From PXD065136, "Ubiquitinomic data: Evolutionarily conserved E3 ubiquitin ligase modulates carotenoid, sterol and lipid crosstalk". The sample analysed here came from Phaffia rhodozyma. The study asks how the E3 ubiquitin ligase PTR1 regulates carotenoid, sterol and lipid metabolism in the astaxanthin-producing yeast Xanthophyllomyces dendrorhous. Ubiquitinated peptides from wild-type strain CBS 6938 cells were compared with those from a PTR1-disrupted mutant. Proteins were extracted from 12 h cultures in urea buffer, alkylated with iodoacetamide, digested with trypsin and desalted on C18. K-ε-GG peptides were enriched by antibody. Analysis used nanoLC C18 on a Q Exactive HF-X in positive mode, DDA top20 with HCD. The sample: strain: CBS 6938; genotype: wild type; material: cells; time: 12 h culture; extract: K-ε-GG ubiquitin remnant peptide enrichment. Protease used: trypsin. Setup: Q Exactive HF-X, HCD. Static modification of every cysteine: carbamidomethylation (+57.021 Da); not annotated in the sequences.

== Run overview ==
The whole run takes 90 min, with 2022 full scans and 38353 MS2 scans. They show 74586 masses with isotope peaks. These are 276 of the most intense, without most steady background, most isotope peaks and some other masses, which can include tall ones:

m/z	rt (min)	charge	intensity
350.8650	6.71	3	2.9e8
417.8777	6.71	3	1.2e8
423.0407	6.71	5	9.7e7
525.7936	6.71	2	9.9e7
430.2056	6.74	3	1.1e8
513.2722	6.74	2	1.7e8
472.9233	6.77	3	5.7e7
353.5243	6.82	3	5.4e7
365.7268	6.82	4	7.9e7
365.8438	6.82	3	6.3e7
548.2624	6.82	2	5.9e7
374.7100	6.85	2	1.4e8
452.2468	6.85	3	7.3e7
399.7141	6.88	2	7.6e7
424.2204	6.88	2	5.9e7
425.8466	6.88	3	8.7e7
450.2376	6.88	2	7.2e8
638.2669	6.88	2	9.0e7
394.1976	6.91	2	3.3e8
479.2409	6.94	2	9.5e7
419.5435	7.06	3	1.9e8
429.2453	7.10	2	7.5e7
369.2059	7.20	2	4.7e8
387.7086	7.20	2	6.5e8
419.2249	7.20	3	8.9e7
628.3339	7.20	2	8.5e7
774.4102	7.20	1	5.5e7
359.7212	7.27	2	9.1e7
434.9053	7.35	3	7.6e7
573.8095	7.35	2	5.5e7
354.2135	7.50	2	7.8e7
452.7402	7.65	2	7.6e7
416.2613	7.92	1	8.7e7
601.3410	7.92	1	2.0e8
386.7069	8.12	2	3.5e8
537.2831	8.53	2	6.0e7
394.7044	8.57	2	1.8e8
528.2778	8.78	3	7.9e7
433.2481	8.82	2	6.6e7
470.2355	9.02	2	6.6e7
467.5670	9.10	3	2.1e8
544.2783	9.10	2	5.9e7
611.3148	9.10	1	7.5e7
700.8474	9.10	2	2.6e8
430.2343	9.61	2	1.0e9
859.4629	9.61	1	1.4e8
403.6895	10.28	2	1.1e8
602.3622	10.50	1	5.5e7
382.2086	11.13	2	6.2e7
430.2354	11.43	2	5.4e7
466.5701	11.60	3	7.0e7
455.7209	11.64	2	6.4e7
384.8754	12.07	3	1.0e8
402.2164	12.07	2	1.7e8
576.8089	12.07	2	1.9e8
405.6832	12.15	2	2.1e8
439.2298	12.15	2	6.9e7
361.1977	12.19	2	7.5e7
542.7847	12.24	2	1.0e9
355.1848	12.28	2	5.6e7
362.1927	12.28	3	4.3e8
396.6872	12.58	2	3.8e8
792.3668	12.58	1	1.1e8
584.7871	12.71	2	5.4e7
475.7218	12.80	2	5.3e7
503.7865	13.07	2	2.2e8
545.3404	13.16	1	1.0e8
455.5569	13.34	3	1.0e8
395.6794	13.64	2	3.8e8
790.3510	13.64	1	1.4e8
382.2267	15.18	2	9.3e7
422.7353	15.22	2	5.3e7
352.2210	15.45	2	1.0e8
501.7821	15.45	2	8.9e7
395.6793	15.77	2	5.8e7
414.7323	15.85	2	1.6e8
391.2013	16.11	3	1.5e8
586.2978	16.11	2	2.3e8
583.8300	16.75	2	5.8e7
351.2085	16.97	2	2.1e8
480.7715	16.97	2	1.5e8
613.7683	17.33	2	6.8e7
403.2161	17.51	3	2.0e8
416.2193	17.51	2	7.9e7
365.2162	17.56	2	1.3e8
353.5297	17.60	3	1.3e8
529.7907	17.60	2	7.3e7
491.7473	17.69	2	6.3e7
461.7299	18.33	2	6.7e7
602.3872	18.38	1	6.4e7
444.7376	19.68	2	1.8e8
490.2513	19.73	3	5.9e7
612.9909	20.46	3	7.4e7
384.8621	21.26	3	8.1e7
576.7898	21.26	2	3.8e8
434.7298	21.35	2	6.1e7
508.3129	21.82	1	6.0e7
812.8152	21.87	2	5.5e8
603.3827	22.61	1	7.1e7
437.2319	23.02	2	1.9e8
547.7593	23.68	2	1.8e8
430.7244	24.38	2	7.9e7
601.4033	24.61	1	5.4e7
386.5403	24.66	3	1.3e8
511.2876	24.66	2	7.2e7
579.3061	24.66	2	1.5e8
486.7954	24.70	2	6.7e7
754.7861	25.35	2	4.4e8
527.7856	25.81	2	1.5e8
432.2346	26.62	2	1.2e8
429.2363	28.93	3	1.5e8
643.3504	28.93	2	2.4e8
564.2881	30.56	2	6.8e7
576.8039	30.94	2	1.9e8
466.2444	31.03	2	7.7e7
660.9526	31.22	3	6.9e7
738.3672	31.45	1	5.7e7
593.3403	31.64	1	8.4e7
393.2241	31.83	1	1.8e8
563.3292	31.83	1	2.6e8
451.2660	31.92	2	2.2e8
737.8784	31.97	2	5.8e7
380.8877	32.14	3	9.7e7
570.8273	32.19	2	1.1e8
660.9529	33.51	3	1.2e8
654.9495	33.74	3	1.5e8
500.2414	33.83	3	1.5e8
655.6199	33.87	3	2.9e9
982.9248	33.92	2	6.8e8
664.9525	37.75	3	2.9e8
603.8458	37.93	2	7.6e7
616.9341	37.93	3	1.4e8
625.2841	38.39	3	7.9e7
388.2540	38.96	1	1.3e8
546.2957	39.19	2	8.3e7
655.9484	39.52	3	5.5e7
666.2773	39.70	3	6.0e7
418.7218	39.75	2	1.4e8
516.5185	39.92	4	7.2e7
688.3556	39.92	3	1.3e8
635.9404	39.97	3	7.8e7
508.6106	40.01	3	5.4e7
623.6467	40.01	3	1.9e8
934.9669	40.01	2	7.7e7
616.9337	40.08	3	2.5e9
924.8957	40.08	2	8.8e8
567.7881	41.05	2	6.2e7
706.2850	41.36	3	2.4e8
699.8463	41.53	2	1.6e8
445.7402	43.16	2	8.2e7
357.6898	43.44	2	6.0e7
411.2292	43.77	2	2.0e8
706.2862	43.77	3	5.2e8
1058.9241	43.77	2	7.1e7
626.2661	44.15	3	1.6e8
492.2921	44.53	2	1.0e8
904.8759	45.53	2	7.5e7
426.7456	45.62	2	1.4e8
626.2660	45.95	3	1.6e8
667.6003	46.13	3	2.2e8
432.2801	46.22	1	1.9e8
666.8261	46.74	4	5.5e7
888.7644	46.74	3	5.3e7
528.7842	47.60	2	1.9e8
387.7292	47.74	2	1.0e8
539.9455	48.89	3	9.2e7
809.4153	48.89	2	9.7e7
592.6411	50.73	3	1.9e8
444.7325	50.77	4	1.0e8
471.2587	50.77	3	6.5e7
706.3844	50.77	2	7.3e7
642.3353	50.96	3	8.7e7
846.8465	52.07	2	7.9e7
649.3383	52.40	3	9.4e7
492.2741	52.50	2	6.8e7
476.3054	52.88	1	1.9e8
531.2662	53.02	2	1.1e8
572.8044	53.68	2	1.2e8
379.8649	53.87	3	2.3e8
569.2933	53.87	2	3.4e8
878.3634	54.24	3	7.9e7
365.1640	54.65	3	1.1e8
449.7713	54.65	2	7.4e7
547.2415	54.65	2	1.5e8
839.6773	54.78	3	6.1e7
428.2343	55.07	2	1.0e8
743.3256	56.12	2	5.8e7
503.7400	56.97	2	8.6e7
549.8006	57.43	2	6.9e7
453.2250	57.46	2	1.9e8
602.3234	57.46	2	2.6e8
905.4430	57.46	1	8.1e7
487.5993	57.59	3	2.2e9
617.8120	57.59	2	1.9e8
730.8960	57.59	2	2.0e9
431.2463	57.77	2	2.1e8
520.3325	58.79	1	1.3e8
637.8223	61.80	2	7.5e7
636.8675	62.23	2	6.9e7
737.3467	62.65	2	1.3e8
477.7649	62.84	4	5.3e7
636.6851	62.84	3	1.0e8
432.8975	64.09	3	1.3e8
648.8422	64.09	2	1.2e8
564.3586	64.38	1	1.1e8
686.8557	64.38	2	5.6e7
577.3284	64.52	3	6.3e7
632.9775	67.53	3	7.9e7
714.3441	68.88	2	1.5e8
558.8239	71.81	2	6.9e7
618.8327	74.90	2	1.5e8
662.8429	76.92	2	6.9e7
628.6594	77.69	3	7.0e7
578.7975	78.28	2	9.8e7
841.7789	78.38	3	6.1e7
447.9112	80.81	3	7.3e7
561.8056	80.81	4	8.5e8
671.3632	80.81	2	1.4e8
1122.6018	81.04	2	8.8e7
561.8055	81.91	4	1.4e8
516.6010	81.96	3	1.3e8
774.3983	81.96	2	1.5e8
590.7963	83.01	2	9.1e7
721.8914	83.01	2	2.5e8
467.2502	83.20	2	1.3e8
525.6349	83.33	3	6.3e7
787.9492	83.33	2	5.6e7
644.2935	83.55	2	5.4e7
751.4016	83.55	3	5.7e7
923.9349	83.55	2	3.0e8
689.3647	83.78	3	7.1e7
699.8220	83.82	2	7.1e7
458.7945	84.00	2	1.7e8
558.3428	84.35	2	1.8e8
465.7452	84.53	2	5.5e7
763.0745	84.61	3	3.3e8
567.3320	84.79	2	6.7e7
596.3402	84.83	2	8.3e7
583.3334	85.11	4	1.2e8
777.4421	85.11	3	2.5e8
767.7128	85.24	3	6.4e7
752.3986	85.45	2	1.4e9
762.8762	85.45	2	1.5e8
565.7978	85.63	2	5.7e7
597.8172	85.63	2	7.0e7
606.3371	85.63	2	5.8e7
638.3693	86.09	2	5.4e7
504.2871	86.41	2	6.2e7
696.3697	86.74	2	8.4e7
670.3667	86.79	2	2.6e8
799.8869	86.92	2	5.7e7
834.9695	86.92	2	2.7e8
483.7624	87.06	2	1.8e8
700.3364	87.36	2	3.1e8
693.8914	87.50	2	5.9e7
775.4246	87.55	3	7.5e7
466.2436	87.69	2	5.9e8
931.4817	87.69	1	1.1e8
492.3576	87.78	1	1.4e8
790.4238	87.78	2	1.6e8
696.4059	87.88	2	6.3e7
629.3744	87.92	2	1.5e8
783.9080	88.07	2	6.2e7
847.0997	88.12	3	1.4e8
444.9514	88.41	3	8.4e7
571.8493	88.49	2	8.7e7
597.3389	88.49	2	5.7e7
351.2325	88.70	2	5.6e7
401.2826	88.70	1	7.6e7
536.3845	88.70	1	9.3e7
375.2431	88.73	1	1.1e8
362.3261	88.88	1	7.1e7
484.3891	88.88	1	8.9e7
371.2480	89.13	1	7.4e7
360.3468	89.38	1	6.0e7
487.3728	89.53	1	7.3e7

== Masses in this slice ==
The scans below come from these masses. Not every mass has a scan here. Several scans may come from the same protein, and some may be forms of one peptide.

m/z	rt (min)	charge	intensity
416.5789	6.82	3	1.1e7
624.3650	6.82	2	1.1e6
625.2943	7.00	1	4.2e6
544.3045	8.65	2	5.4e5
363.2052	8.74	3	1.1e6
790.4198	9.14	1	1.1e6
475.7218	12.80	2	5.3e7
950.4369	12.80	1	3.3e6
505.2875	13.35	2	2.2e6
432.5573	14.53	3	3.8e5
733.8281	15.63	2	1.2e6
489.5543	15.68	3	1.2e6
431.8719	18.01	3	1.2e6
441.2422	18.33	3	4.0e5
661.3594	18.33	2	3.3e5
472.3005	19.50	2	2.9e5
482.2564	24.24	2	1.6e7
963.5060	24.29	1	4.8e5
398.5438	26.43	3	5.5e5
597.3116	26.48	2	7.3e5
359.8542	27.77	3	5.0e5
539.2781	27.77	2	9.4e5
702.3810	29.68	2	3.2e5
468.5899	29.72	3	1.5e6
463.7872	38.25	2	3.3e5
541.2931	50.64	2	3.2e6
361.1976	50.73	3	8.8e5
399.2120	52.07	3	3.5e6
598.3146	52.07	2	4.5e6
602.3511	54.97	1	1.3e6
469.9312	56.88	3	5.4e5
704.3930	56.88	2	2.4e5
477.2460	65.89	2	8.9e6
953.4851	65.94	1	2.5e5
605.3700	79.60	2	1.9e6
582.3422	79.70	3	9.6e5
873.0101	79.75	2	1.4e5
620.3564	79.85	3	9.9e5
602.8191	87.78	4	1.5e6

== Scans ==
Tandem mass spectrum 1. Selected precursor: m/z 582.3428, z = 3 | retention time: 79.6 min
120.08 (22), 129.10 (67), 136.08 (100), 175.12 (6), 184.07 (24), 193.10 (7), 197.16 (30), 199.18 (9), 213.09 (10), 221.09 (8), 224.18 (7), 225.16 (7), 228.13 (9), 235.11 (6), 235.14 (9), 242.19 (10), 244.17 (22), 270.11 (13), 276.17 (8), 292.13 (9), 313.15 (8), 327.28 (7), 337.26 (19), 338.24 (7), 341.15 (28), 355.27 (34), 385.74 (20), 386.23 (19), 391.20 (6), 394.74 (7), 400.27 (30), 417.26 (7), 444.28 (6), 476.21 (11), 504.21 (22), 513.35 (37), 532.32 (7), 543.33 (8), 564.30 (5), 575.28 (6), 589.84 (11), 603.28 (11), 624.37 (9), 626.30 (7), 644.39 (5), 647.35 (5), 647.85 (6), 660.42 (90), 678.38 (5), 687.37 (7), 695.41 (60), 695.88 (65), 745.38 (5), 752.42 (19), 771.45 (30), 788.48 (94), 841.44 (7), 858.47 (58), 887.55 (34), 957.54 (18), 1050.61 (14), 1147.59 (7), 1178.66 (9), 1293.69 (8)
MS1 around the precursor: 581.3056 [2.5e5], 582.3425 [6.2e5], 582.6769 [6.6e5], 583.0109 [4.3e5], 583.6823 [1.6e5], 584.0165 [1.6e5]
What each peak is: 120.08 is imm. F; 129.10 is y1-H2O+; 136.08 is imm. Y; 213.09 is PD internal; 224.18 is b2-H2O+; 225.16 is b2-NH3+; 228.13 is VQ internal; 235.11 is AY internal; 242.19 is b2+; 244.17 is y2+; 270.11 is PDG internal; 292.13 is GAY internal; 327.28 is a3+; 337.26 is b3-H2O+; 338.24 is b3-NH3+; 341.15 is PDGA internal; 355.27 is b3+; 386.23 is y6-NH3++; 391.20 is YVQ internal; 394.74 is y6++; 400.27 is y3+; 417.26 is FIR internal; 444.28 is y7++; 504.21 is PDGAY internal; 513.35 is y4+; 589.84 is y10++; 603.28 is PDGAYV internal; 624.37 is b6+; 647.35 is y11++; 647.85 is y11++ isotope; 660.42 is y5+; 678.38 is b7-NH3+; 687.37 is y12-NH3++; 695.41 is b7+; 695.88 is y12++; 752.42 is y13++; 771.45 is y6-NH3+; 788.48 is y6+; 841.44 is b8-NH3+; 858.47 is b8+; 887.55 is y7+; 957.54 is b9+; 1050.61 is y8+; 1293.69 is y11+
Best hit: KLIPDGAYVQFIRPK, probability 0.99

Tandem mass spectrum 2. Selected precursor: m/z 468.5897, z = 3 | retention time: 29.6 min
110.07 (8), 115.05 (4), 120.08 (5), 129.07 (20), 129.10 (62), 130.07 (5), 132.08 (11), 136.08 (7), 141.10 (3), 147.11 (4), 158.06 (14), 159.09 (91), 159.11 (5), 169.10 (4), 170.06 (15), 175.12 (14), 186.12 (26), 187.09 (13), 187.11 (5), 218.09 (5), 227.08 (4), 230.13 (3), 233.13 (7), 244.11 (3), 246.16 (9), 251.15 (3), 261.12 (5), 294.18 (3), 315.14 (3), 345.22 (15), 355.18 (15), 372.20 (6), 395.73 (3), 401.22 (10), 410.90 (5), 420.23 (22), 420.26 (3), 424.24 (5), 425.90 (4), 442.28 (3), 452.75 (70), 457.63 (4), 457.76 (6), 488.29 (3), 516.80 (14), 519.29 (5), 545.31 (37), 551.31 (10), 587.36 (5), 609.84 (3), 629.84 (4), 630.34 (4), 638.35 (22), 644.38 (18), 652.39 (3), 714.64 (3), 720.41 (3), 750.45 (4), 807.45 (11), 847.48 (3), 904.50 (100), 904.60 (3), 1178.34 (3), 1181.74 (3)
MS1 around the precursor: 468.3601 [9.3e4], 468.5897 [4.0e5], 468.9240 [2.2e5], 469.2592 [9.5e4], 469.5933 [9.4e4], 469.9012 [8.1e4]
What each peak is: 129.07 is b2+; 136.08 is imm. Y; 159.09 is imm. W; 175.12 is y1+; 186.12 is GK internal; 233.13 is PY-CO internal; 244.11 is WG internal; 246.16 is y2+; 261.12 is PY internal; 294.18 is y4++; 315.14 is b3+; 345.22 is y3+; 372.20 is WGK internal; 425.90 is y10+++; 452.75 is y7++; 516.80 is y8++; 545.31 is y9++; 587.36 is y4+; 629.84 is y10-NH3++; 630.34 is y10-NH3++ isotope; 638.35 is y10++; 644.38 is y5+; 807.45 is y6+; 904.50 is y7+
Best hit: GAWGKPYGK(gg)VAR, probability 0.99

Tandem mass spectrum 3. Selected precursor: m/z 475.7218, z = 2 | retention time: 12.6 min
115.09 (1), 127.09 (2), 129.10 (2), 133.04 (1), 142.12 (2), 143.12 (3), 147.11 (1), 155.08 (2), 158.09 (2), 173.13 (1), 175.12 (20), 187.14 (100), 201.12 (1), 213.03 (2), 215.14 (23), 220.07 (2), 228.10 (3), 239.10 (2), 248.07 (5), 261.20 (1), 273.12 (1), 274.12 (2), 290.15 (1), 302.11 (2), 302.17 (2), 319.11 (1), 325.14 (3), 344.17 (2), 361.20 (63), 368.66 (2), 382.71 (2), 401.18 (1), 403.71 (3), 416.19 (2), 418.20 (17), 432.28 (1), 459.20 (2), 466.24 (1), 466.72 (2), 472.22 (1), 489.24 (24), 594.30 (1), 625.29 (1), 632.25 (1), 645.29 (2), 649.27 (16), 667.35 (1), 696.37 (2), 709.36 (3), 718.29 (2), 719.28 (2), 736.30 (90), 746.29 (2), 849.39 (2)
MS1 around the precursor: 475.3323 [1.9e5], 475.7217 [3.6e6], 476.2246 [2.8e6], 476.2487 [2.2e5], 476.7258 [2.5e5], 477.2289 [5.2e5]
What each peak is: 133.04 is imm. C(cam); 158.09 is y1-NH3+; 173.13 is LS-CO internal; 175.12 is y1+; 187.14 is a2+; 201.12 is LS internal; 215.14 is b2+; 220.07 is SC-CO internal; 248.07 is SC internal; 273.12 is y2-NH3+; 290.15 is y2+; 302.17 is b3+; 319.11 is SCA internal; 325.14 is y6++; 368.66 is y7++; 401.18 is y4-NH3+; 416.19 is y8-H2O++; 418.20 is y4+; 466.72 is precursor-H2O++; 472.22 is y5-NH3+; 489.24 is y5+; 632.25 is y6-NH3+; 649.27 is y6+; 718.29 is y7-H2O+; 719.28 is y7-NH3+; 736.30 is y7+; 849.39 is y8+
Best hit: TLSCAGADR, probability 0.99

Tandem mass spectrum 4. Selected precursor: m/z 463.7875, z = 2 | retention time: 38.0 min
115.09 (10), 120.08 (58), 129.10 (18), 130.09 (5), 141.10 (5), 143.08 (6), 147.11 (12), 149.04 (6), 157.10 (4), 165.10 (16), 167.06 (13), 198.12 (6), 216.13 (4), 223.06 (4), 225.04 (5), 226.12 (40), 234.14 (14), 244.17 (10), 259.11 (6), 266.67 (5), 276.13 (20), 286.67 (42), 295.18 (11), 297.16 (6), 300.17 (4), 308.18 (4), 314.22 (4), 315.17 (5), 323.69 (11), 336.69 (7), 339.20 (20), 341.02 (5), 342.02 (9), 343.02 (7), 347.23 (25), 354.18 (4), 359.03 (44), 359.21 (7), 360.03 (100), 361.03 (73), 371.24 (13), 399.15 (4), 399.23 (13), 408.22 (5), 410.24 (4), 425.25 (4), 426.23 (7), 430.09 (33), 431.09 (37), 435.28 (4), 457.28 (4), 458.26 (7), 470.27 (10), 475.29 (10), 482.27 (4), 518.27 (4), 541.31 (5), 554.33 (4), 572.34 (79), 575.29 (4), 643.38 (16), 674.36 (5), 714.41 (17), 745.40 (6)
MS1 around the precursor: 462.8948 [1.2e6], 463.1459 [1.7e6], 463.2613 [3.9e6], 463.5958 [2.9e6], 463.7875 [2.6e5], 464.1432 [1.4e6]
What each peak is: 129.10 is y1-H2O+; 130.09 is y1-NH3+; 147.11 is y1+; 216.13 is y2-H2O+; 234.14 is y2+; 347.23 is y3+; 354.18 is b2+
Best hit: (pyro)-QK(gg)IIISK, probability 0.90

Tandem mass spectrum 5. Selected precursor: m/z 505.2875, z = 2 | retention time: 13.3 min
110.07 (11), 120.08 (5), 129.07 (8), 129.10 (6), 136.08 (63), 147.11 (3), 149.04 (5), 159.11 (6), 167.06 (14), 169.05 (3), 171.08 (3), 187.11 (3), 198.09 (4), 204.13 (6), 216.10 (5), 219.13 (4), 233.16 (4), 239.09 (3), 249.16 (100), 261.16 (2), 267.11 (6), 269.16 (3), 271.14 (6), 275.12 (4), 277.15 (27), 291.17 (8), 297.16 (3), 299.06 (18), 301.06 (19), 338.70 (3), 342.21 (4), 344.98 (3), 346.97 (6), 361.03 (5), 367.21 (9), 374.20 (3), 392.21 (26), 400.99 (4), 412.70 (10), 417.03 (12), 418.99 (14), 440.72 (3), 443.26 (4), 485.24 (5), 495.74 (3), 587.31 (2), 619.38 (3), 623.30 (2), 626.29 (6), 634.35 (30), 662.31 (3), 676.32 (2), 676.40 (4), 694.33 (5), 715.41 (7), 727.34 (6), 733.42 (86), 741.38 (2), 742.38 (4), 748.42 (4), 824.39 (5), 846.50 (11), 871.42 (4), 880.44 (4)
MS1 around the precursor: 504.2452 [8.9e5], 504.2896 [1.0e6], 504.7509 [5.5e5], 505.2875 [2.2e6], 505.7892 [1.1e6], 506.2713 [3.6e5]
What each peak is: 129.10 is y1-H2O+; 136.08 is imm. Y; 147.11 is y1+; 187.11 is y2-NH3+; 204.13 is y2+; 249.16 is a2+; 277.15 is b2+; 291.17 is y3+; 342.21 is VK(gg) internal; 367.21 is y6++; 374.20 is y4-H2O+; 392.21 is y4+; 443.26 is VK(gg)T internal; 634.35 is y5+; 715.41 is y6-H2O+; 733.42 is y6+; 846.50 is y7+
Best hit: YIVK(gg)TSGK, probability 0.99

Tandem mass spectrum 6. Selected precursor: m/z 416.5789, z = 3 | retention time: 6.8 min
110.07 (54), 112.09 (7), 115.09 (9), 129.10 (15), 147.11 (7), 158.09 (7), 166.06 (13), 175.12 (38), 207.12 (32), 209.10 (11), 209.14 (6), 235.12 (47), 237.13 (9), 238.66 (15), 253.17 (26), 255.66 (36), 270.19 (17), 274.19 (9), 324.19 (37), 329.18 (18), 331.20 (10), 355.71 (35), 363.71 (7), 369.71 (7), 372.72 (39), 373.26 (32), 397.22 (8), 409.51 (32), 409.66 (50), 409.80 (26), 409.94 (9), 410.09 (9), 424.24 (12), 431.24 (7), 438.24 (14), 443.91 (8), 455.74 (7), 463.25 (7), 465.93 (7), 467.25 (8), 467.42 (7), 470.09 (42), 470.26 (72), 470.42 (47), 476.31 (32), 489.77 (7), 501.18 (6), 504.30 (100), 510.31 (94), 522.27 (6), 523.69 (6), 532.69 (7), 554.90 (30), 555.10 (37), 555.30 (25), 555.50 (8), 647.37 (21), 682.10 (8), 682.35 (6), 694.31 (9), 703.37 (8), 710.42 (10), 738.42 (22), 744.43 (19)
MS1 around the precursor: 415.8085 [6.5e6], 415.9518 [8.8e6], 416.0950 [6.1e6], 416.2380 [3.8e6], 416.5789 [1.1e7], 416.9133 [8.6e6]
What each peak is: 110.07 is imm. H; 112.09 is imm. R-NH3; 158.09 is y1-NH3+; 175.12 is y1+; 207.12 is PH-CO internal; 209.14 is HV-CO internal; 235.12 is PH internal; 237.13 is HV internal; 253.17 is b2-NH3+; 255.66 is y4++; 270.19 is b2+; 274.19 is y2+; 324.19 is y5++; 369.71 is b6++; 372.72 is y6++; 373.26 is y3+; 438.24 is b7++; 476.31 is a4+; 489.77 is y8++; 504.30 is b4+; 510.31 is y4+; 647.37 is y5+; 710.42 is a6+; 738.42 is b6+; 744.43 is y6+
Best hit: IRPHPHHVVR, probability 0.99

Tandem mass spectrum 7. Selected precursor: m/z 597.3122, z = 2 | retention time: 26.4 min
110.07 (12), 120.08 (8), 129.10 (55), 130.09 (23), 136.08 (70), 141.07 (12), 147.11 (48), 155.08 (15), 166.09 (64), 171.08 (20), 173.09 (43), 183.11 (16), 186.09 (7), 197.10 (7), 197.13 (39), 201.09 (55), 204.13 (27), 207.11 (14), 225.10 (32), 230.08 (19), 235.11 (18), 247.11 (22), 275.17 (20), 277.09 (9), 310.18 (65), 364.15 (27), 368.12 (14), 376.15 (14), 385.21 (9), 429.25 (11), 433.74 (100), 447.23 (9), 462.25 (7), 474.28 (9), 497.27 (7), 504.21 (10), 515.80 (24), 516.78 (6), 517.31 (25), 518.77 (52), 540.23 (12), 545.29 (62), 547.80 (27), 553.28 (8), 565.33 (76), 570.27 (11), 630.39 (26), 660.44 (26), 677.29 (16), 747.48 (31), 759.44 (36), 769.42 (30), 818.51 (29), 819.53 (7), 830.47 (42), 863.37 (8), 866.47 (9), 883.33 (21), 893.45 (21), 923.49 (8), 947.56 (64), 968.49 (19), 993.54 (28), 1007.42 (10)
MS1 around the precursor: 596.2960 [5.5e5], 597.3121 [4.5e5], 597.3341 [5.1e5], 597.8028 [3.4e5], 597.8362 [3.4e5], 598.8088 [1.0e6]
What each peak is: 129.10 is y1-H2O+; 130.09 is y1-NH3+; 136.08 is imm. Y; 147.11 is y1+; 173.09 is a2+; 201.09 is b2+; 204.13 is y2+; 275.17 is y3+; 364.15 is b3+; 497.27 is y8++; 517.31 is y4+; 553.28 is y9-NH3++; 630.39 is y5+; 759.44 is y6+; 830.47 is y7+; 993.54 is y8+
Best hit: AEYAELK(gg)AGK, probability 0.99
Likely interfering peptide: GGAGSWHDDYK, charge 2, m/z 596.76; its peaks: 186.09 is b3+; 310.18 is y2+; 540.23 is y4+; 677.29 is y5+; 863.37 is y6+; 883.33 is b9+; 1007.42 is y8+

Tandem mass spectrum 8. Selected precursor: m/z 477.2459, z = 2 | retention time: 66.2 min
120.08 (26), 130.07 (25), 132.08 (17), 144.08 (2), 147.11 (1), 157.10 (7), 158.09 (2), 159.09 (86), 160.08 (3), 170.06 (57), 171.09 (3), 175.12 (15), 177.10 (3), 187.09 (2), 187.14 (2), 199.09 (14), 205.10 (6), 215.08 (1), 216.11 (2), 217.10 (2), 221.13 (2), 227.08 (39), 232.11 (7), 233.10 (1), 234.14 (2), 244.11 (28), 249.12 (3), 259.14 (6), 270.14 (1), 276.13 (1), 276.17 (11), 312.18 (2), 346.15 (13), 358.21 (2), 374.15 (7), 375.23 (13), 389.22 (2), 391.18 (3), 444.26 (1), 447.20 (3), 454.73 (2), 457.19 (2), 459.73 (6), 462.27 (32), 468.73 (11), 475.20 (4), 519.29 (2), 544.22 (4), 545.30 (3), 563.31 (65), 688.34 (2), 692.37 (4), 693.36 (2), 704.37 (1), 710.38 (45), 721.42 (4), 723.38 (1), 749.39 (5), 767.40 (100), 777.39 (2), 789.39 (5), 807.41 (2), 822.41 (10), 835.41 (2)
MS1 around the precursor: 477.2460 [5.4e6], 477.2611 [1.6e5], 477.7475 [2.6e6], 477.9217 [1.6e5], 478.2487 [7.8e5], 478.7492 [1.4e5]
What each peak is: 120.08 is imm. F; 158.09 is y1-NH3+; 159.09 is imm. W; 175.12 is y1+; 216.11 is a2+; 221.13 is FT-CO internal; 244.11 is b2+; 249.12 is FT internal; 259.14 is y2-NH3+; 276.17 is y2+; 358.21 is y3-NH3+; 375.23 is y3+; 391.18 is b3+; 444.26 is y4-H2O+; 462.27 is y4+; 468.73 is precursor-NH3++; 545.30 is y5-H2O+; 563.31 is y5+; 692.37 is y6-H2O+; 710.38 is y6+; 749.39 is y7-H2O+; 767.40 is y7+
Best hit: WGFTSVTR, probability 0.99

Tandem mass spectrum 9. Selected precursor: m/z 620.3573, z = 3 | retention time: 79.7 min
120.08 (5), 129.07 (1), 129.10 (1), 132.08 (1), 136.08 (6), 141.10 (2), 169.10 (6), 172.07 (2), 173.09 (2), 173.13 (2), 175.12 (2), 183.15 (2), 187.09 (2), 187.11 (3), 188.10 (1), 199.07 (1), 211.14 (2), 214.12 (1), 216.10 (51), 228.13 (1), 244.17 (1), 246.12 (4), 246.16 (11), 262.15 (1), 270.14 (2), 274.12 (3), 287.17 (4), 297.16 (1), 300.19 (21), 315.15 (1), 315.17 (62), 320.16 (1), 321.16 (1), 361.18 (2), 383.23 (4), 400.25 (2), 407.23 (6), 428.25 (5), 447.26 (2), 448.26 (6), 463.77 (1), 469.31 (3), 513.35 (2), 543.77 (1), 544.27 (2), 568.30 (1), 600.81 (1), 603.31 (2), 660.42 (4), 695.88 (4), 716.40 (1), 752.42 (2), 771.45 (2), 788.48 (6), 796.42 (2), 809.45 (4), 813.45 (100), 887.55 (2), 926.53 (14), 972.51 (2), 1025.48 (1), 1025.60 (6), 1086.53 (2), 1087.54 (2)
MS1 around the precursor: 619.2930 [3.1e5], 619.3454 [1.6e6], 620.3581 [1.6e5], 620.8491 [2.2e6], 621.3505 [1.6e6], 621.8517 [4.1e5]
Against scan 1, the neutral mass is about 114.04 Da heavier. Shared peaks include scan 1's y2+, y4+, y5+, y6+, y7+, y12++ and y13++. Shifted by that mass: scan 1's b3+ to 469.31, b7+ to 809.45, b8+ to 972.51.
What each peak is: 120.08 is imm. F; 129.10 is y1-H2O+; 136.08 is imm. Y; 244.17 is y2+; 469.31 is b3+; 513.35 is y4+; 660.42 is y5+; 695.88 is y12++; 752.42 is y13++; 771.45 is y6-NH3+; 788.48 is y6+; 809.45 is b7+; 887.55 is y7+; 972.51 is b8+
Best hit: K(gg)LIPDGAYVQFIRPK, probability 0.90
Likely interfering peptide: TNVIPIIEDAR, charge 2, m/z 620.85; its peaks: 175.12 is y1+; 216.10 is b2+; 246.16 is y2+; 315.17 is b3+; 361.18 is y3+; 428.25 is b4+; 603.31 is y5+; 716.40 is y6+; 813.45 is y7+; 926.53 is y8+; 1025.60 is y9+

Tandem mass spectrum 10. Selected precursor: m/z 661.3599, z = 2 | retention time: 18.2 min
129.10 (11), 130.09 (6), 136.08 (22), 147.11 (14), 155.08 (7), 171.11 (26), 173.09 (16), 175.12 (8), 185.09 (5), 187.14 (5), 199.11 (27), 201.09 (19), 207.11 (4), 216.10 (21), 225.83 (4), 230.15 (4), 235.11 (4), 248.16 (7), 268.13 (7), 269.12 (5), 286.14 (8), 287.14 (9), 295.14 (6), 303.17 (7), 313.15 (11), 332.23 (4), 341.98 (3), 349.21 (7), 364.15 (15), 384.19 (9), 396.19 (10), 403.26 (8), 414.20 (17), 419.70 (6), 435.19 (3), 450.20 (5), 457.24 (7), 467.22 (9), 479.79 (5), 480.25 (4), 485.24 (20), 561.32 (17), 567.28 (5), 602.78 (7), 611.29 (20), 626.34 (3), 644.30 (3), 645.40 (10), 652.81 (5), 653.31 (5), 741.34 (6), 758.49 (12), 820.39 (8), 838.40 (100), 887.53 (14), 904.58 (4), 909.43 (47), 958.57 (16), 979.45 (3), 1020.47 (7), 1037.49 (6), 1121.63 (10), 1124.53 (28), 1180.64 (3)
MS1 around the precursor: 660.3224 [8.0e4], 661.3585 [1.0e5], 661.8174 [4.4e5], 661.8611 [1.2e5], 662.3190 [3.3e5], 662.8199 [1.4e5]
Relative to scan 7, this peptide measures about 128.10 Da heavier. Shared peaks include scan 7's b2+, b3+ and y1+. Shifted by that mass: that scan's y2+ to 332.23 (y3+ here), y3+ to 403.26 (y4+ here), y4+ to 645.40 (y5+ here), y5+ to 758.49 (y6+ here), y6+ to 887.53 (y7+ here).
What each peak is: 129.10 is y1-H2O+; 130.09 is y1-NH3+; 136.08 is imm. Y; 147.11 is y1+; 173.09 is a2+; 201.09 is b2+; 332.23 is y3+; 364.15 is b3+; 403.26 is y4+; 435.19 is b4+; 479.79 is y8++; 561.32 is y9++; 645.40 is y5+; 758.49 is y6+; 887.53 is y7+; 958.57 is y8+; 1121.63 is y9+
Best hit: AEYAELK(gg)AGKK, probability 0.99
Likely interfering peptide: TPSQAPSSSMTTK, charge 2, m/z 661.82; its peaks: 199.11 is b2+; 248.16 is y2+; 286.14 is b3+; 349.21 is y3+; 414.20 is b4+; 480.25 is y4+; 485.24 is b5+; 567.28 is y5+; 741.34 is y7+; 838.40 is y8+; 909.43 is y9+; 1037.49 is y10+; 1124.53 is y11+

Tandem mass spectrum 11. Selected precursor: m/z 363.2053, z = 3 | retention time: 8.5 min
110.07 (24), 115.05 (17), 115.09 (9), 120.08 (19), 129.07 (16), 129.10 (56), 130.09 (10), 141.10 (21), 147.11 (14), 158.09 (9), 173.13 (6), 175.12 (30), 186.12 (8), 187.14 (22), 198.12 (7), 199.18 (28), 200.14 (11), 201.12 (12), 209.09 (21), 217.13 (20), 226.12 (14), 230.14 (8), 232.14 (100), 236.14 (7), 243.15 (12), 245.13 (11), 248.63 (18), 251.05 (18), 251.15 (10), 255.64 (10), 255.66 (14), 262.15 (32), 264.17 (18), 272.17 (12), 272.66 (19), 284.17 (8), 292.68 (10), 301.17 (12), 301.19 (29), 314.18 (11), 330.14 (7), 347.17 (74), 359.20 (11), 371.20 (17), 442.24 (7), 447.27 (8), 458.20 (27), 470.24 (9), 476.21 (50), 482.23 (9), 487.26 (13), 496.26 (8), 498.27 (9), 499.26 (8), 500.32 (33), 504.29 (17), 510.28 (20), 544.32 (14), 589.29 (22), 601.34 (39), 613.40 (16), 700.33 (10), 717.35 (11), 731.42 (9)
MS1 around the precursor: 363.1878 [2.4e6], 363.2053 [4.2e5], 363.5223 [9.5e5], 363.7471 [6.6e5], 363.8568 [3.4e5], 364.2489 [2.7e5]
What each peak is: 120.08 is imm. F; 158.09 is y1-NH3+; 175.12 is y1+; 226.12 is b2-NH3+; 243.15 is b2+; 262.15 is y2+; 301.17 is y4++; 470.24 is b4-NH3+; 504.29 is y3+; 601.34 is y4+
Best hit: NKPFPK(gg)SR, probability 0.99

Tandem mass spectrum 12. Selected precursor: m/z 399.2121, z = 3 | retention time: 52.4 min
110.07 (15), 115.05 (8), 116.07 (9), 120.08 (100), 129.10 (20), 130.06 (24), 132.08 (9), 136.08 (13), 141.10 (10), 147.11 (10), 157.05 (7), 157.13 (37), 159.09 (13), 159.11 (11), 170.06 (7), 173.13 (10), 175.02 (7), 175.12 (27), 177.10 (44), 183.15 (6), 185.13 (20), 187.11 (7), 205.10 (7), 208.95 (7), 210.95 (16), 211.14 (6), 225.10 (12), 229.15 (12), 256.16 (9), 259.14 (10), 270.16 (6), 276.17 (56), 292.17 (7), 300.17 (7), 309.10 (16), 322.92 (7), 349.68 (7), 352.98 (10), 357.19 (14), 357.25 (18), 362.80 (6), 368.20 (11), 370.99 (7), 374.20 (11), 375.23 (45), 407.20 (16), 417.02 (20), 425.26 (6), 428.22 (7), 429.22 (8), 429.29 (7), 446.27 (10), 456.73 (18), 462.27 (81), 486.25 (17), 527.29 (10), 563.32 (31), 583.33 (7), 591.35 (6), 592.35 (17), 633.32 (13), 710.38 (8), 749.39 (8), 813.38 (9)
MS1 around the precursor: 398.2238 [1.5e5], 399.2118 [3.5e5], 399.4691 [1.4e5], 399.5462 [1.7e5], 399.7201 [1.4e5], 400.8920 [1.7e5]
Compared with scan 8, the neutral mass is about 242.14 Da heavier. Shared peaks include scan 8's y1+, y2+, y3+, y4+, y5+ and y6+. Shifted by that mass: scan 8's b2+ to 486.25 (b3+ here), b3+ to 633.32 (b4+ here).
What each peak is: 120.08 is imm. F; 159.09 is imm. W; 159.11 is SV-CO internal; 175.12 is y1+; 177.10 is GF-CO internal; 187.11 is SV internal; 205.10 is GF internal; 259.14 is y2-NH3+; 276.17 is y2+; 375.23 is y3+; 429.22 is b2+; 462.27 is y4+; 486.25 is b3+; 563.32 is y5+; 633.32 is b4+; 710.38 is y6+; 749.39 is y7-H2O+
Best hit: K(gg)WGFTSVTR, probability 0.99

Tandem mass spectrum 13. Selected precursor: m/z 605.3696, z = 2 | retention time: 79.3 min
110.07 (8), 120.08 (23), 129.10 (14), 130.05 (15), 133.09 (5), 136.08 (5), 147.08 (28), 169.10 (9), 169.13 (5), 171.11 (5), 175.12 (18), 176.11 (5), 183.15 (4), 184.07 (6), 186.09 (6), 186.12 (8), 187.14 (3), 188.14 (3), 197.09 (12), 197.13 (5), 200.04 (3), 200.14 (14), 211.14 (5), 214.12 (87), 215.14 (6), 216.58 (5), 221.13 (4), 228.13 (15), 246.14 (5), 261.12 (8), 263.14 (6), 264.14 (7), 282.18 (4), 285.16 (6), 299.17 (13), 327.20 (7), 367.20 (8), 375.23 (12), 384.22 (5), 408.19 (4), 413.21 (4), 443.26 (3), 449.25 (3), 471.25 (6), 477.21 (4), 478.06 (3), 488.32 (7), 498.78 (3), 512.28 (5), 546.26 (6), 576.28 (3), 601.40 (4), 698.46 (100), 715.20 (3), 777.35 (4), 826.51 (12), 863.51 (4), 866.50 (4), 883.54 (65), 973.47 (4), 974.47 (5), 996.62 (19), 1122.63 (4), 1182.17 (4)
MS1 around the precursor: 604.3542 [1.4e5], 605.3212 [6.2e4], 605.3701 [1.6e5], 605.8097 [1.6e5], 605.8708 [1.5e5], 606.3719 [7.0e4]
What each peak is: 171.11 is IG internal; 175.12 is y1+; 183.15 is PI-CO internal; 186.09 is GQ internal; 186.12 is a2+; 197.09 is b2-NH3+; 200.14 is NI-CO internal; 211.14 is PI internal; 214.12 is b2+; 228.13 is NI internal; 285.16 is NIG internal; 299.17 is IGQ internal; 327.20 is b3+; 367.20 is b4-NH3+; 375.23 is y3+; 384.22 is b4+; 413.21 is NIGQ internal; 488.32 is y4+; 512.28 is b5+; 601.40 is y5+; 698.46 is y6+; 826.51 is y7+; 866.50 is y8-NH3+; 883.54 is y8+; 996.62 is y9+
Best hit: VNIGQPIISIR, probability 0.99

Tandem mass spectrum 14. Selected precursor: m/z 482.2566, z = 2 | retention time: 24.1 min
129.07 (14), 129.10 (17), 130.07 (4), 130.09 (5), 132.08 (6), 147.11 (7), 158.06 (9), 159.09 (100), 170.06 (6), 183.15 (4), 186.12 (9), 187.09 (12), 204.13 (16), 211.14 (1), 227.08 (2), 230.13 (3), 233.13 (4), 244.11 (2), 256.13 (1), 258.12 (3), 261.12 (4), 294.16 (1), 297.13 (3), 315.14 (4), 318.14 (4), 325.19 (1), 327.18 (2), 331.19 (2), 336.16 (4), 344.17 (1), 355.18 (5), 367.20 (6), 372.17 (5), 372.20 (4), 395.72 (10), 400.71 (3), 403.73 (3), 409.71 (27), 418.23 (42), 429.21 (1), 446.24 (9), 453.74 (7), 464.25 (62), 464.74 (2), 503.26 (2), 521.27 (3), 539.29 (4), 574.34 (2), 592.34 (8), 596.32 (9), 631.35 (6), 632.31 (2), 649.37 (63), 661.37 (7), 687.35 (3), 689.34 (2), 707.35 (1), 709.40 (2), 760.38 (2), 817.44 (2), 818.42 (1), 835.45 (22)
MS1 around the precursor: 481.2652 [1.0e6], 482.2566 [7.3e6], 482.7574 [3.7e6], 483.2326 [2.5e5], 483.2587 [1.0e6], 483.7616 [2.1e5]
Compared with scan 2, this peptide measures about 440.25 Da lighter. Recurring here: scan 2's b2+ and b3+. Shifted by that mass, divided by the ion's charge: scan 2's y4+ to 147.11 (y1+ here), y5+ to 204.13 (y2+ here), y6+ to 367.20 (y3+ here), y7+ to 464.25 (y4+ here), y9++ to 325.19 (y6++ here).
What each peak is: 129.07 is b2+; 129.10 is y1-H2O+; 130.09 is y1-NH3+; 147.11 is y1+; 159.09 is imm. W; 186.12 is y2-H2O+; 204.13 is y2+; 230.13 is AW-CO internal; 233.13 is PY-CO internal; 244.11 is WG internal; 258.12 is AW internal; 261.12 is PY internal; 297.13 is b3-H2O+; 315.14 is b3+; 318.14 is PYG internal; 325.19 is y6++; 344.17 is a4+; 367.20 is y3+; 372.17 is b4+; 372.20 is WGK internal; 409.71 is y7-NH3++; 418.23 is y7++; 446.24 is y4-H2O+; 453.74 is y8++; 464.25 is y4+; 592.34 is y5+; 649.37 is y6+; 760.38 is b7+; 818.42 is y7-NH3+; 835.45 is y7+
Best hit: GAWGKPYGK, probability 0.99

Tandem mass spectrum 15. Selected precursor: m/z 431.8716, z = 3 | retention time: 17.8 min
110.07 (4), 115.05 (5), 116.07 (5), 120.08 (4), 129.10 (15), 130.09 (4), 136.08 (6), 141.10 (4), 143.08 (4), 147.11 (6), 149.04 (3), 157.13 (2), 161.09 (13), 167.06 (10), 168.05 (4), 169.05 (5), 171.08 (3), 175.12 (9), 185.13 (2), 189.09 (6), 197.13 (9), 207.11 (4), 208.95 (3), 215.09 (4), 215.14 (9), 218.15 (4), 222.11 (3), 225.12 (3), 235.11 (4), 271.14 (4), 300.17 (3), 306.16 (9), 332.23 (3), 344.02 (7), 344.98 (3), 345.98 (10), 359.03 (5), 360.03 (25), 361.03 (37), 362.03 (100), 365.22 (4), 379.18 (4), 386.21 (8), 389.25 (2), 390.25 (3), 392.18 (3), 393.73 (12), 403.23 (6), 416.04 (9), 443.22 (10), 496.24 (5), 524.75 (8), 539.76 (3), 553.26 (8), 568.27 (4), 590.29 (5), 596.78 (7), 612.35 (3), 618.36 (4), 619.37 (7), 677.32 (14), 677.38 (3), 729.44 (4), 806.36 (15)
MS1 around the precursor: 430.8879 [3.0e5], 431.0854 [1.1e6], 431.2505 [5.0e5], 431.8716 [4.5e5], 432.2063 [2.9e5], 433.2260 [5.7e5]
What each peak is: 110.07 is imm. H; 120.08 is imm. F; 161.09 is a2+; 171.08 is b2-H2O+; 175.12 is y1+; 189.09 is b2+; 222.11 is y3++; 306.16 is y2+; 443.22 is y3+; 524.75 is y7++; 553.26 is y8++; 590.29 is y4+; 596.78 is y9++; 677.32 is y5+; 806.36 is y6+
Best hit: TSGK(gg)ESFHMR, probability 0.99

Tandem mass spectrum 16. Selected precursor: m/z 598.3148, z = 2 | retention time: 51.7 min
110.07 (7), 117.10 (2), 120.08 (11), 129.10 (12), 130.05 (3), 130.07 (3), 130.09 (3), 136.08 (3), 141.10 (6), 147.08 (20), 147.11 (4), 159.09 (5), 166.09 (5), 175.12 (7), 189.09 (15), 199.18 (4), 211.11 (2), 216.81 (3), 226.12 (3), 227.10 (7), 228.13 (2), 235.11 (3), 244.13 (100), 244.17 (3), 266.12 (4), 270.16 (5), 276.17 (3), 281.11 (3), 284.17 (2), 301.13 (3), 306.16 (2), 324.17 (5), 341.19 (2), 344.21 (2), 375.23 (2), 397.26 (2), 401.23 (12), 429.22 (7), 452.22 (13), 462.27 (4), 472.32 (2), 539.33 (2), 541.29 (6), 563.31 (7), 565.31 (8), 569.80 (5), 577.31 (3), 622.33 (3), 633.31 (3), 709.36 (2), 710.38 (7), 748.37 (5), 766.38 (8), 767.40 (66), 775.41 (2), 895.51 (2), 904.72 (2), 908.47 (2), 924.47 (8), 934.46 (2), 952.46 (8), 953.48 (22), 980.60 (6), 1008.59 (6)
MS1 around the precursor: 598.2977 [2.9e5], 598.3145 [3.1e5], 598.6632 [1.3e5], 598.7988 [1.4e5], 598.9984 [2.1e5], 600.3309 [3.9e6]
Same neutral mass as scan 12, at another charge. The peaks in common include scan 12's b2+, b4+, y1+, y2+, y3+, y4+, y5+ and y6+.
What each peak is: 120.08 is imm. F; 159.09 is imm. W; 175.12 is y1+; 276.17 is y2+; 375.23 is y3+; 401.23 is a2+; 429.22 is b2+; 452.22 is b7-NH3++; 462.27 is y4+; 563.31 is y5+; 633.31 is b4+; 710.38 is y6+; 767.40 is y7+; 953.48 is y8+
Best hit: K(gg)WGFTSVTR, probability 0.99

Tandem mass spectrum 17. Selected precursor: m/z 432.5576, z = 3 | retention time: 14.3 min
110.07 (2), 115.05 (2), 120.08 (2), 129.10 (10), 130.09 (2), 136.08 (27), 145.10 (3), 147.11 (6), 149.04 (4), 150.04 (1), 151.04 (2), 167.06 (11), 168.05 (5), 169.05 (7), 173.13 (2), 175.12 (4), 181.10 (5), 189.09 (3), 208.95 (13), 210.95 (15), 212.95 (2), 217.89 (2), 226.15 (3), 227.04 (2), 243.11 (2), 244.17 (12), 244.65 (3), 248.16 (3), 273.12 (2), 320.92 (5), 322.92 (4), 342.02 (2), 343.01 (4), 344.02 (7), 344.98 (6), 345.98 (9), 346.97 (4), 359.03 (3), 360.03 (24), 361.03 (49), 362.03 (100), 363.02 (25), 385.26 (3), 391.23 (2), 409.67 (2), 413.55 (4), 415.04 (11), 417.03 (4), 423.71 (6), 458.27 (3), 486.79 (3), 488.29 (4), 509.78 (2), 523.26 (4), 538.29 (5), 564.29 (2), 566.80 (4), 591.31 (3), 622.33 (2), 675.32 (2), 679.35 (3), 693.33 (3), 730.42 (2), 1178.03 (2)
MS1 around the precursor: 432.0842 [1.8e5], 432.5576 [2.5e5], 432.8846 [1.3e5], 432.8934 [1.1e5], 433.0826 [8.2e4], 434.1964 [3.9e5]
What each peak is: 120.08 is imm. F; 129.10 is y1-H2O+; 130.09 is y1-NH3+; 136.08 is imm. Y; 147.11 is y1+; 226.15 is y2-H2O+; 244.17 is y2+; 244.65 is y4++; 391.23 is y3+; 486.79 is y7++; 488.29 is y4+; 566.80 is y8++; 730.42 is y5+
Best hit: YCKNK(gg)PFPK, probability 0.55; else YCK(gg)NKPFPK, probability 0.35

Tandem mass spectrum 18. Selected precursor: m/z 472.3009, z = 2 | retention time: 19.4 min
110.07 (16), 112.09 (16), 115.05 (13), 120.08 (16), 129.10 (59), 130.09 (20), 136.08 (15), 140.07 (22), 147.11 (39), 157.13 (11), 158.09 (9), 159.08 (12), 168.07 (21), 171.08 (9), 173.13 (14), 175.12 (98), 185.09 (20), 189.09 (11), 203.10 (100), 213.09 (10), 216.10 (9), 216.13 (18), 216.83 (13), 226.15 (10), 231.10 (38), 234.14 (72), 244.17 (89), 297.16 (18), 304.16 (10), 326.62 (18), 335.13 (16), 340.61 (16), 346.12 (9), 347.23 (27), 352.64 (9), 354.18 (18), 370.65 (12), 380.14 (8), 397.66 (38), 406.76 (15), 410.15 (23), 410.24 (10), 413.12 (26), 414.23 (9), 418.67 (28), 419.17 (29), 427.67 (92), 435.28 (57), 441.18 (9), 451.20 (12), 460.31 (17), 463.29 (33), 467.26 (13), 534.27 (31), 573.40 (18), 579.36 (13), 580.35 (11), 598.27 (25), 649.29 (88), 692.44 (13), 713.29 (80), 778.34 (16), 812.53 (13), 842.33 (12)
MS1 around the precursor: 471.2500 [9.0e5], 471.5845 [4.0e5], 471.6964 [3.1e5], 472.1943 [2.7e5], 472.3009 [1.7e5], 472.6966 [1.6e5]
Against scan 4, the neutral mass is about 17.03 Da heavier. The peaks in common include that scan's y1+, y2+ and y3+.
What each peak is: 129.10 is y1-H2O+; 130.09 is y1-NH3+; 147.11 is y1+; 216.13 is y2-H2O+; 234.14 is y2+; 347.23 is y3+; 354.18 is b2-NH3+; 460.31 is y4+; 463.29 is precursor-H2O++; 467.26 is b3-NH3+; 573.40 is y5+; 579.36 is b4-H2O+; 580.35 is b4-NH3+; 692.44 is b5-H2O+
Best hit: QK(gg)IIISK, probability 0.99

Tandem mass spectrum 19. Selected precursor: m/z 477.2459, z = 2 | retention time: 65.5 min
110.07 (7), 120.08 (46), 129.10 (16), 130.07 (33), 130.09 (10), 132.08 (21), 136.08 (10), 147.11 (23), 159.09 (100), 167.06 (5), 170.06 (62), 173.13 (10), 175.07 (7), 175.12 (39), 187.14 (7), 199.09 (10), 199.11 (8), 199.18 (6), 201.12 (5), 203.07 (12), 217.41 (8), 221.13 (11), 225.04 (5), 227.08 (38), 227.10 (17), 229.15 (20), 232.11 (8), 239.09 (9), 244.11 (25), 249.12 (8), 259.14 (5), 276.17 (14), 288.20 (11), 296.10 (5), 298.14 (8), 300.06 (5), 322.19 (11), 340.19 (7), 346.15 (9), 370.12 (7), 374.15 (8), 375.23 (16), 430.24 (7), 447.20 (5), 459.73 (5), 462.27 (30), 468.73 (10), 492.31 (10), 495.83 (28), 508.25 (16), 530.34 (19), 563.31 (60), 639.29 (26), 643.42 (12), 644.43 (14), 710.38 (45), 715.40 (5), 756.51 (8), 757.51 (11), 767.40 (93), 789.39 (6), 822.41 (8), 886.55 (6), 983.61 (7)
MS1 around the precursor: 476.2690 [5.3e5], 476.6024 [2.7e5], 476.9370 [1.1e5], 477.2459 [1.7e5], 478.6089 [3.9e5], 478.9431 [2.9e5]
Same precursor as scan 8. Shared peaks include that scan's b2+, y1+, y2+, y3+, y4+, y5+, y6+ and y7+.
What each peak is: 120.08 is imm. F; 159.09 is imm. W; 173.13 is VT-CO internal; 175.12 is y1+; 201.12 is VT internal; 221.13 is FT-CO internal; 244.11 is b2+; 249.12 is FT internal; 259.14 is y2-NH3+; 276.17 is y2+; 375.23 is y3+; 462.27 is y4+; 468.73 is precursor-NH3++; 563.31 is y5+; 710.38 is y6+; 767.40 is y7+
Best hit: WGFTSVTR, probability 0.99

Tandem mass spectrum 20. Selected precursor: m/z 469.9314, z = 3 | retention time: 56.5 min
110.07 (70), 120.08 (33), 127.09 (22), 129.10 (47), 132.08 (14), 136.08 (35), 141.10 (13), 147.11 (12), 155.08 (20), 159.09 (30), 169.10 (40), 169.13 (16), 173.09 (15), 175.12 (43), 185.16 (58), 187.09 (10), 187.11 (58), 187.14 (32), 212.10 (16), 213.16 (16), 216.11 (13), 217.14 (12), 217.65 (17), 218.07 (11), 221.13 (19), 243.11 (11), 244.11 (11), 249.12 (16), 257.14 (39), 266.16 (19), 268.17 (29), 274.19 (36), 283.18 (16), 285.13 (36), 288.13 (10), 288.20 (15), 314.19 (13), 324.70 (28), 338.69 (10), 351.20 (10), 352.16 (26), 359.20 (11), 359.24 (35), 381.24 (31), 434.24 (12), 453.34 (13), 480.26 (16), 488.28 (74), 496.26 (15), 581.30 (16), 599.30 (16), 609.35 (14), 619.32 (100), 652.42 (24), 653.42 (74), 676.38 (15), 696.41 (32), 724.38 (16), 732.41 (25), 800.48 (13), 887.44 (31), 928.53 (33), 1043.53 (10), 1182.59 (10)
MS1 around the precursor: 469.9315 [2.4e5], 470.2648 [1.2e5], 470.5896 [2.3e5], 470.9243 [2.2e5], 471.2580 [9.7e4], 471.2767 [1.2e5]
What each peak is: 110.07 is imm. H; 175.12 is y1+; 187.11 is a2+; 288.20 is y2+; 338.69 is b6++; 352.16 is b3+; 359.24 is y3+; 480.26 is b4+; 488.28 is y4+; 619.32 is y5+; 676.38 is b6+; 732.41 is y6+; 928.53 is y8+
Best hit: DVHKPVIMEALR, probability 0.99

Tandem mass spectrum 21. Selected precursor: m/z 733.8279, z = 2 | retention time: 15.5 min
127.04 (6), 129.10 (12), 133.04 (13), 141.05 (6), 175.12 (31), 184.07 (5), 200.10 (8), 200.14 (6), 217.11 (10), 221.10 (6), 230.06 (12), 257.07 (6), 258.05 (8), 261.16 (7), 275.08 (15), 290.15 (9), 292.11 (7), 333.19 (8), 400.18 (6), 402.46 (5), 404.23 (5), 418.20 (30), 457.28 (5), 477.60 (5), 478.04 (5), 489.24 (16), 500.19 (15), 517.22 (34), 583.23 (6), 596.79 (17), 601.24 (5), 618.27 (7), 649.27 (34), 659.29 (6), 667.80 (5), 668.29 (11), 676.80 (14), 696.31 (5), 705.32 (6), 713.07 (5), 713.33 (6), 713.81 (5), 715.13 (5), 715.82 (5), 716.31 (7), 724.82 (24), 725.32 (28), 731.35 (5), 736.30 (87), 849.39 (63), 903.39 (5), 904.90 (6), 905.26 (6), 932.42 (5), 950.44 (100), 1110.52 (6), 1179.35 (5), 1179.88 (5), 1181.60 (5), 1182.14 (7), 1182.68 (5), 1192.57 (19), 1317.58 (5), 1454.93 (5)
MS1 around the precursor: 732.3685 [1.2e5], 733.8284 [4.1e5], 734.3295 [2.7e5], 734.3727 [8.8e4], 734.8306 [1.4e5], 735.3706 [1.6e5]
Against scan 3, this peptide measures about 516.21 Da heavier. The peaks in common include scan 3's y1+, y2+, y4+, y5+, y6+, y7+ and y8+. Shifted by that mass: that scan's b2+ to 731.35 (b5+ here).
What each peak is: 133.04 is a1+; 175.12 is y1+; 200.10 is AGA internal; 257.07 is b2-H2O+; 258.05 is b2-NH3+; 275.08 is b2+; 290.15 is y2+; 418.20 is y4+; 457.28 is K(gg)TL internal; 489.24 is y5+; 500.19 is b3-NH3+; 517.22 is b3+; 596.79 is y10++; 601.24 is b4-NH3+; 618.27 is b4+; 649.27 is y6+; 724.82 is precursor-H2O++; 725.32 is precursor-NH3++; 731.35 is b5+; 736.30 is y7+; 849.39 is y8+; 932.42 is y9-H2O+; 950.44 is y9+; 1192.57 is y10+
Best hit: CNK(gg)TLSCAGADR, probability 0.99

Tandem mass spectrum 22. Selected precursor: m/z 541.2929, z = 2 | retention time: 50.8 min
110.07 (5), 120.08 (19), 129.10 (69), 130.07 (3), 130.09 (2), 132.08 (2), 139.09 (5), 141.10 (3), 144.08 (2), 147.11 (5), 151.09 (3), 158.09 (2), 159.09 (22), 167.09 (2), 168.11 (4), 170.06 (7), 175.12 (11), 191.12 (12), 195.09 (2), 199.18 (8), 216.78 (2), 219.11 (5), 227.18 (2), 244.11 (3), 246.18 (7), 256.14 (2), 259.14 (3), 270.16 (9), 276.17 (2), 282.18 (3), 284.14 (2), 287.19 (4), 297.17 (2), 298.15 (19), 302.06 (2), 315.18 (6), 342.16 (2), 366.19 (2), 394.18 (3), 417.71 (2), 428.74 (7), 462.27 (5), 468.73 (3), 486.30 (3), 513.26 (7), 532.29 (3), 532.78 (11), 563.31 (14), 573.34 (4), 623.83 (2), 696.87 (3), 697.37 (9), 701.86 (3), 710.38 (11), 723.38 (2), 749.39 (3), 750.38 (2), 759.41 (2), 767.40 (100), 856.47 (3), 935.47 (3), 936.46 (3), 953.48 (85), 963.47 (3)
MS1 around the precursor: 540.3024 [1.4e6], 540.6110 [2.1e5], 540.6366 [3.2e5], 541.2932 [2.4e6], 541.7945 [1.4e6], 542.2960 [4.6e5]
Relative to scan 12, the neutral mass is about 114.04 Da lighter. The peaks in common include that scan's y1+, y2+, y4+, y5+ and y6+. Moved by the same mass: scan 12's b2+ to 315.18.
What each peak is: 120.08 is imm. F; 158.09 is y1-NH3+; 159.09 is imm. W; 175.12 is y1+; 244.11 is WG internal; 259.14 is y2-NH3+; 276.17 is y2+; 287.19 is a2+; 297.17 is b2-H2O+; 298.15 is b2-NH3+; 315.18 is b2+; 462.27 is y4+; 468.73 is y8-NH3++; 532.29 is precursor-H2O++; 532.78 is precursor-NH3++; 563.31 is y5+; 710.38 is y6+; 749.39 is y7-H2O+; 750.38 is y7-NH3+; 767.40 is y7+; 935.47 is y8-H2O+; 936.46 is y8-NH3+; 953.48 is y8+
Best hit: KWGFTSVTR, probability 0.99

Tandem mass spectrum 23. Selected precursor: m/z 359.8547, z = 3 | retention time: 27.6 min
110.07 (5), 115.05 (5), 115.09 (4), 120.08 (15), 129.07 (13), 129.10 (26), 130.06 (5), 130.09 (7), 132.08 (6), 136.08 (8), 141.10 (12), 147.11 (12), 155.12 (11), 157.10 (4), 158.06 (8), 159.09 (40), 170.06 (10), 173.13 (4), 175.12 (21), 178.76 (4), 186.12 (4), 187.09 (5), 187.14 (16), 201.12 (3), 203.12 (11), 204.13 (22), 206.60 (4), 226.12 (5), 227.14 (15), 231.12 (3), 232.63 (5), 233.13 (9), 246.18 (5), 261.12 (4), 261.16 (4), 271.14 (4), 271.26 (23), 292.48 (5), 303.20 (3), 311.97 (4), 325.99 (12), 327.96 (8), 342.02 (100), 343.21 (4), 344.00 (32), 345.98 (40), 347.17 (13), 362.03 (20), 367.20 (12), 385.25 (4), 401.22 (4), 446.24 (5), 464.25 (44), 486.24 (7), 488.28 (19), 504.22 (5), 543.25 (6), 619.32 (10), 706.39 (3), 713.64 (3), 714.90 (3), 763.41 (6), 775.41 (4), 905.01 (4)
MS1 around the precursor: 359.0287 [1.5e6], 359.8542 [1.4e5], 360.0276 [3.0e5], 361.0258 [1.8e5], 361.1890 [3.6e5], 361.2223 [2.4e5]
Against scan 14, the neutral mass is about 114.04 Da heavier. Recurring here: scan 14's b2+, y1+, y2+, y3+ and y4+. Shifted by that mass: scan 14's y5+ to 706.39, y6+ to 763.41.
What each peak is: 129.07 is b2+; 129.10 is y1-H2O+; 130.09 is y1-NH3+; 136.08 is imm. Y; 147.11 is y1+; 159.09 is imm. W; 186.12 is y2-H2O+; 204.13 is y2+; 232.63 is y4++; 367.20 is y3+; 446.24 is y4-H2O+; 464.25 is y4+; 486.24 is WGK(gg) internal; 706.39 is y5+; 763.41 is y6+
Best hit: GAWGK(gg)PYGK, probability 0.99

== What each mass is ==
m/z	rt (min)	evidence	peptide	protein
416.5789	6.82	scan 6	IRPHPHHVVR	60s ribosomal protein l10 (A0A0F7SYR7)
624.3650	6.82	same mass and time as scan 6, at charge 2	IRPHPHHVVR	60s ribosomal protein l10 (A0A0F7SYR7)
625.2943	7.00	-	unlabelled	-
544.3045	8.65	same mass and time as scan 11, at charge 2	NKPFPK(gg)SR	60s ribosomal protein l10 (A0A0F7SYR7)
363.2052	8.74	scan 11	NKPFPK(gg)SR	60s ribosomal protein l10 (A0A0F7SYR7)
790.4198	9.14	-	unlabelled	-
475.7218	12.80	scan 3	TLSCAGADR	60s ribosomal protein l10 (A0A0F7SYR7)
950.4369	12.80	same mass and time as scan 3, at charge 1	TLSCAGADR	60s ribosomal protein l10 (A0A0F7SYR7)
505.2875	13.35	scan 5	YIVK(gg)TSGK	60s ribosomal protein l10 (A0A0F7SYR7)
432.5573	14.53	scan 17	YCKNK(gg)PFPK (site uncertain)	60s ribosomal protein l10 (A0A0F7SYR7)
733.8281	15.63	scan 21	CNK(gg)TLSCAGADR	60s ribosomal protein l10 (A0A0F7SYR7)
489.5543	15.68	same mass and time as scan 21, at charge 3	CNK(gg)TLSCAGADR	60s ribosomal protein l10 (A0A0F7SYR7)
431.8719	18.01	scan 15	TSGK(gg)ESFHMR	60s ribosomal protein l10 (A0A0F7SYR7)
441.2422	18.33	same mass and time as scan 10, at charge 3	AEYAELK(gg)AGKK	60s ribosomal protein l10 (A0A0F7SYR7)
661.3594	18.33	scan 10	AEYAELK(gg)AGKK	60s ribosomal protein l10 (A0A0F7SYR7)
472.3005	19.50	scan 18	QK(gg)IIISK	60s ribosomal protein l10 (A0A0F7SYR7)
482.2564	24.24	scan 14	GAWGKPYGK	60s ribosomal protein l10 (A0A0F7SYR7)
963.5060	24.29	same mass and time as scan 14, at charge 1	GAWGKPYGK	60s ribosomal protein l10 (A0A0F7SYR7)
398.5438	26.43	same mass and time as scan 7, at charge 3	AEYAELK(gg)AGK	60s ribosomal protein l10 (A0A0F7SYR7)
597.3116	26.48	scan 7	AEYAELK(gg)AGK	60s ribosomal protein l10 (A0A0F7SYR7)
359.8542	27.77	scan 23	GAWGK(gg)PYGK	60s ribosomal protein l10 (A0A0F7SYR7)
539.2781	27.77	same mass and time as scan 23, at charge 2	GAWGK(gg)PYGK	60s ribosomal protein l10 (A0A0F7SYR7)
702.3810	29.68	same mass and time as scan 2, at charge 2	GAWGKPYGK(gg)VAR	60s ribosomal protein l10 (A0A0F7SYR7)
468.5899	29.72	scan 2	GAWGKPYGK(gg)VAR	60s ribosomal protein l10 (A0A0F7SYR7)
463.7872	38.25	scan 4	(pyro)-QK(gg)IIISK	60s ribosomal protein l10 (A0A0F7SYR7)
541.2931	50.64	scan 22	KWGFTSVTR	60s ribosomal protein l10 (A0A0F7SYR7)
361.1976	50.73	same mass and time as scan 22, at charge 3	KWGFTSVTR	60s ribosomal protein l10 (A0A0F7SYR7)
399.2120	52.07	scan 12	K(gg)WGFTSVTR	60s ribosomal protein l10 (A0A0F7SYR7)
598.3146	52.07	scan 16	K(gg)WGFTSVTR	60s ribosomal protein l10 (A0A0F7SYR7)
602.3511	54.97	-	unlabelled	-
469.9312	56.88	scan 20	DVHKPVIMEALR	60s ribosomal protein l10 (A0A0F7SYR7)
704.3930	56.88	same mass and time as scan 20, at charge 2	DVHKPVIMEALR	60s ribosomal protein l10 (A0A0F7SYR7)
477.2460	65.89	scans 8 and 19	WGFTSVTR	60s ribosomal protein l10 (A0A0F7SYR7)
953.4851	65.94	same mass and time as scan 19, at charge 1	WGFTSVTR	60s ribosomal protein l10 (A0A0F7SYR7)
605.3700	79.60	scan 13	VNIGQPIISIR	60s ribosomal protein l10 (A0A0F7SYR7)
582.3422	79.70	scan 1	KLIPDGAYVQFIRPK	60s ribosomal protein l10 (A0A0F7SYR7)
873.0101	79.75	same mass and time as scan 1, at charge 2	KLIPDGAYVQFIRPK	60s ribosomal protein l10 (A0A0F7SYR7)
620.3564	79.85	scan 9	K(gg)LIPDGAYVQFIRPK	60s ribosomal protein l10 (A0A0F7SYR7)
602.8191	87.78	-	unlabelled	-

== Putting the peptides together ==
- Scans 1, 2, 3, 4, 5, 6, 7, 8, 9, 10, 11, 12, 13, 14, 15, 16, 17, 18, 19, 20, 21, 22 and 23: 17 peptides of 60s ribosomal protein l10 (A0A0F7SYR7, Phaffia rhodozyma). These scans cover residues 11-21, 75-110, 117-139, 142-153 and 163-203 of its 216 residues.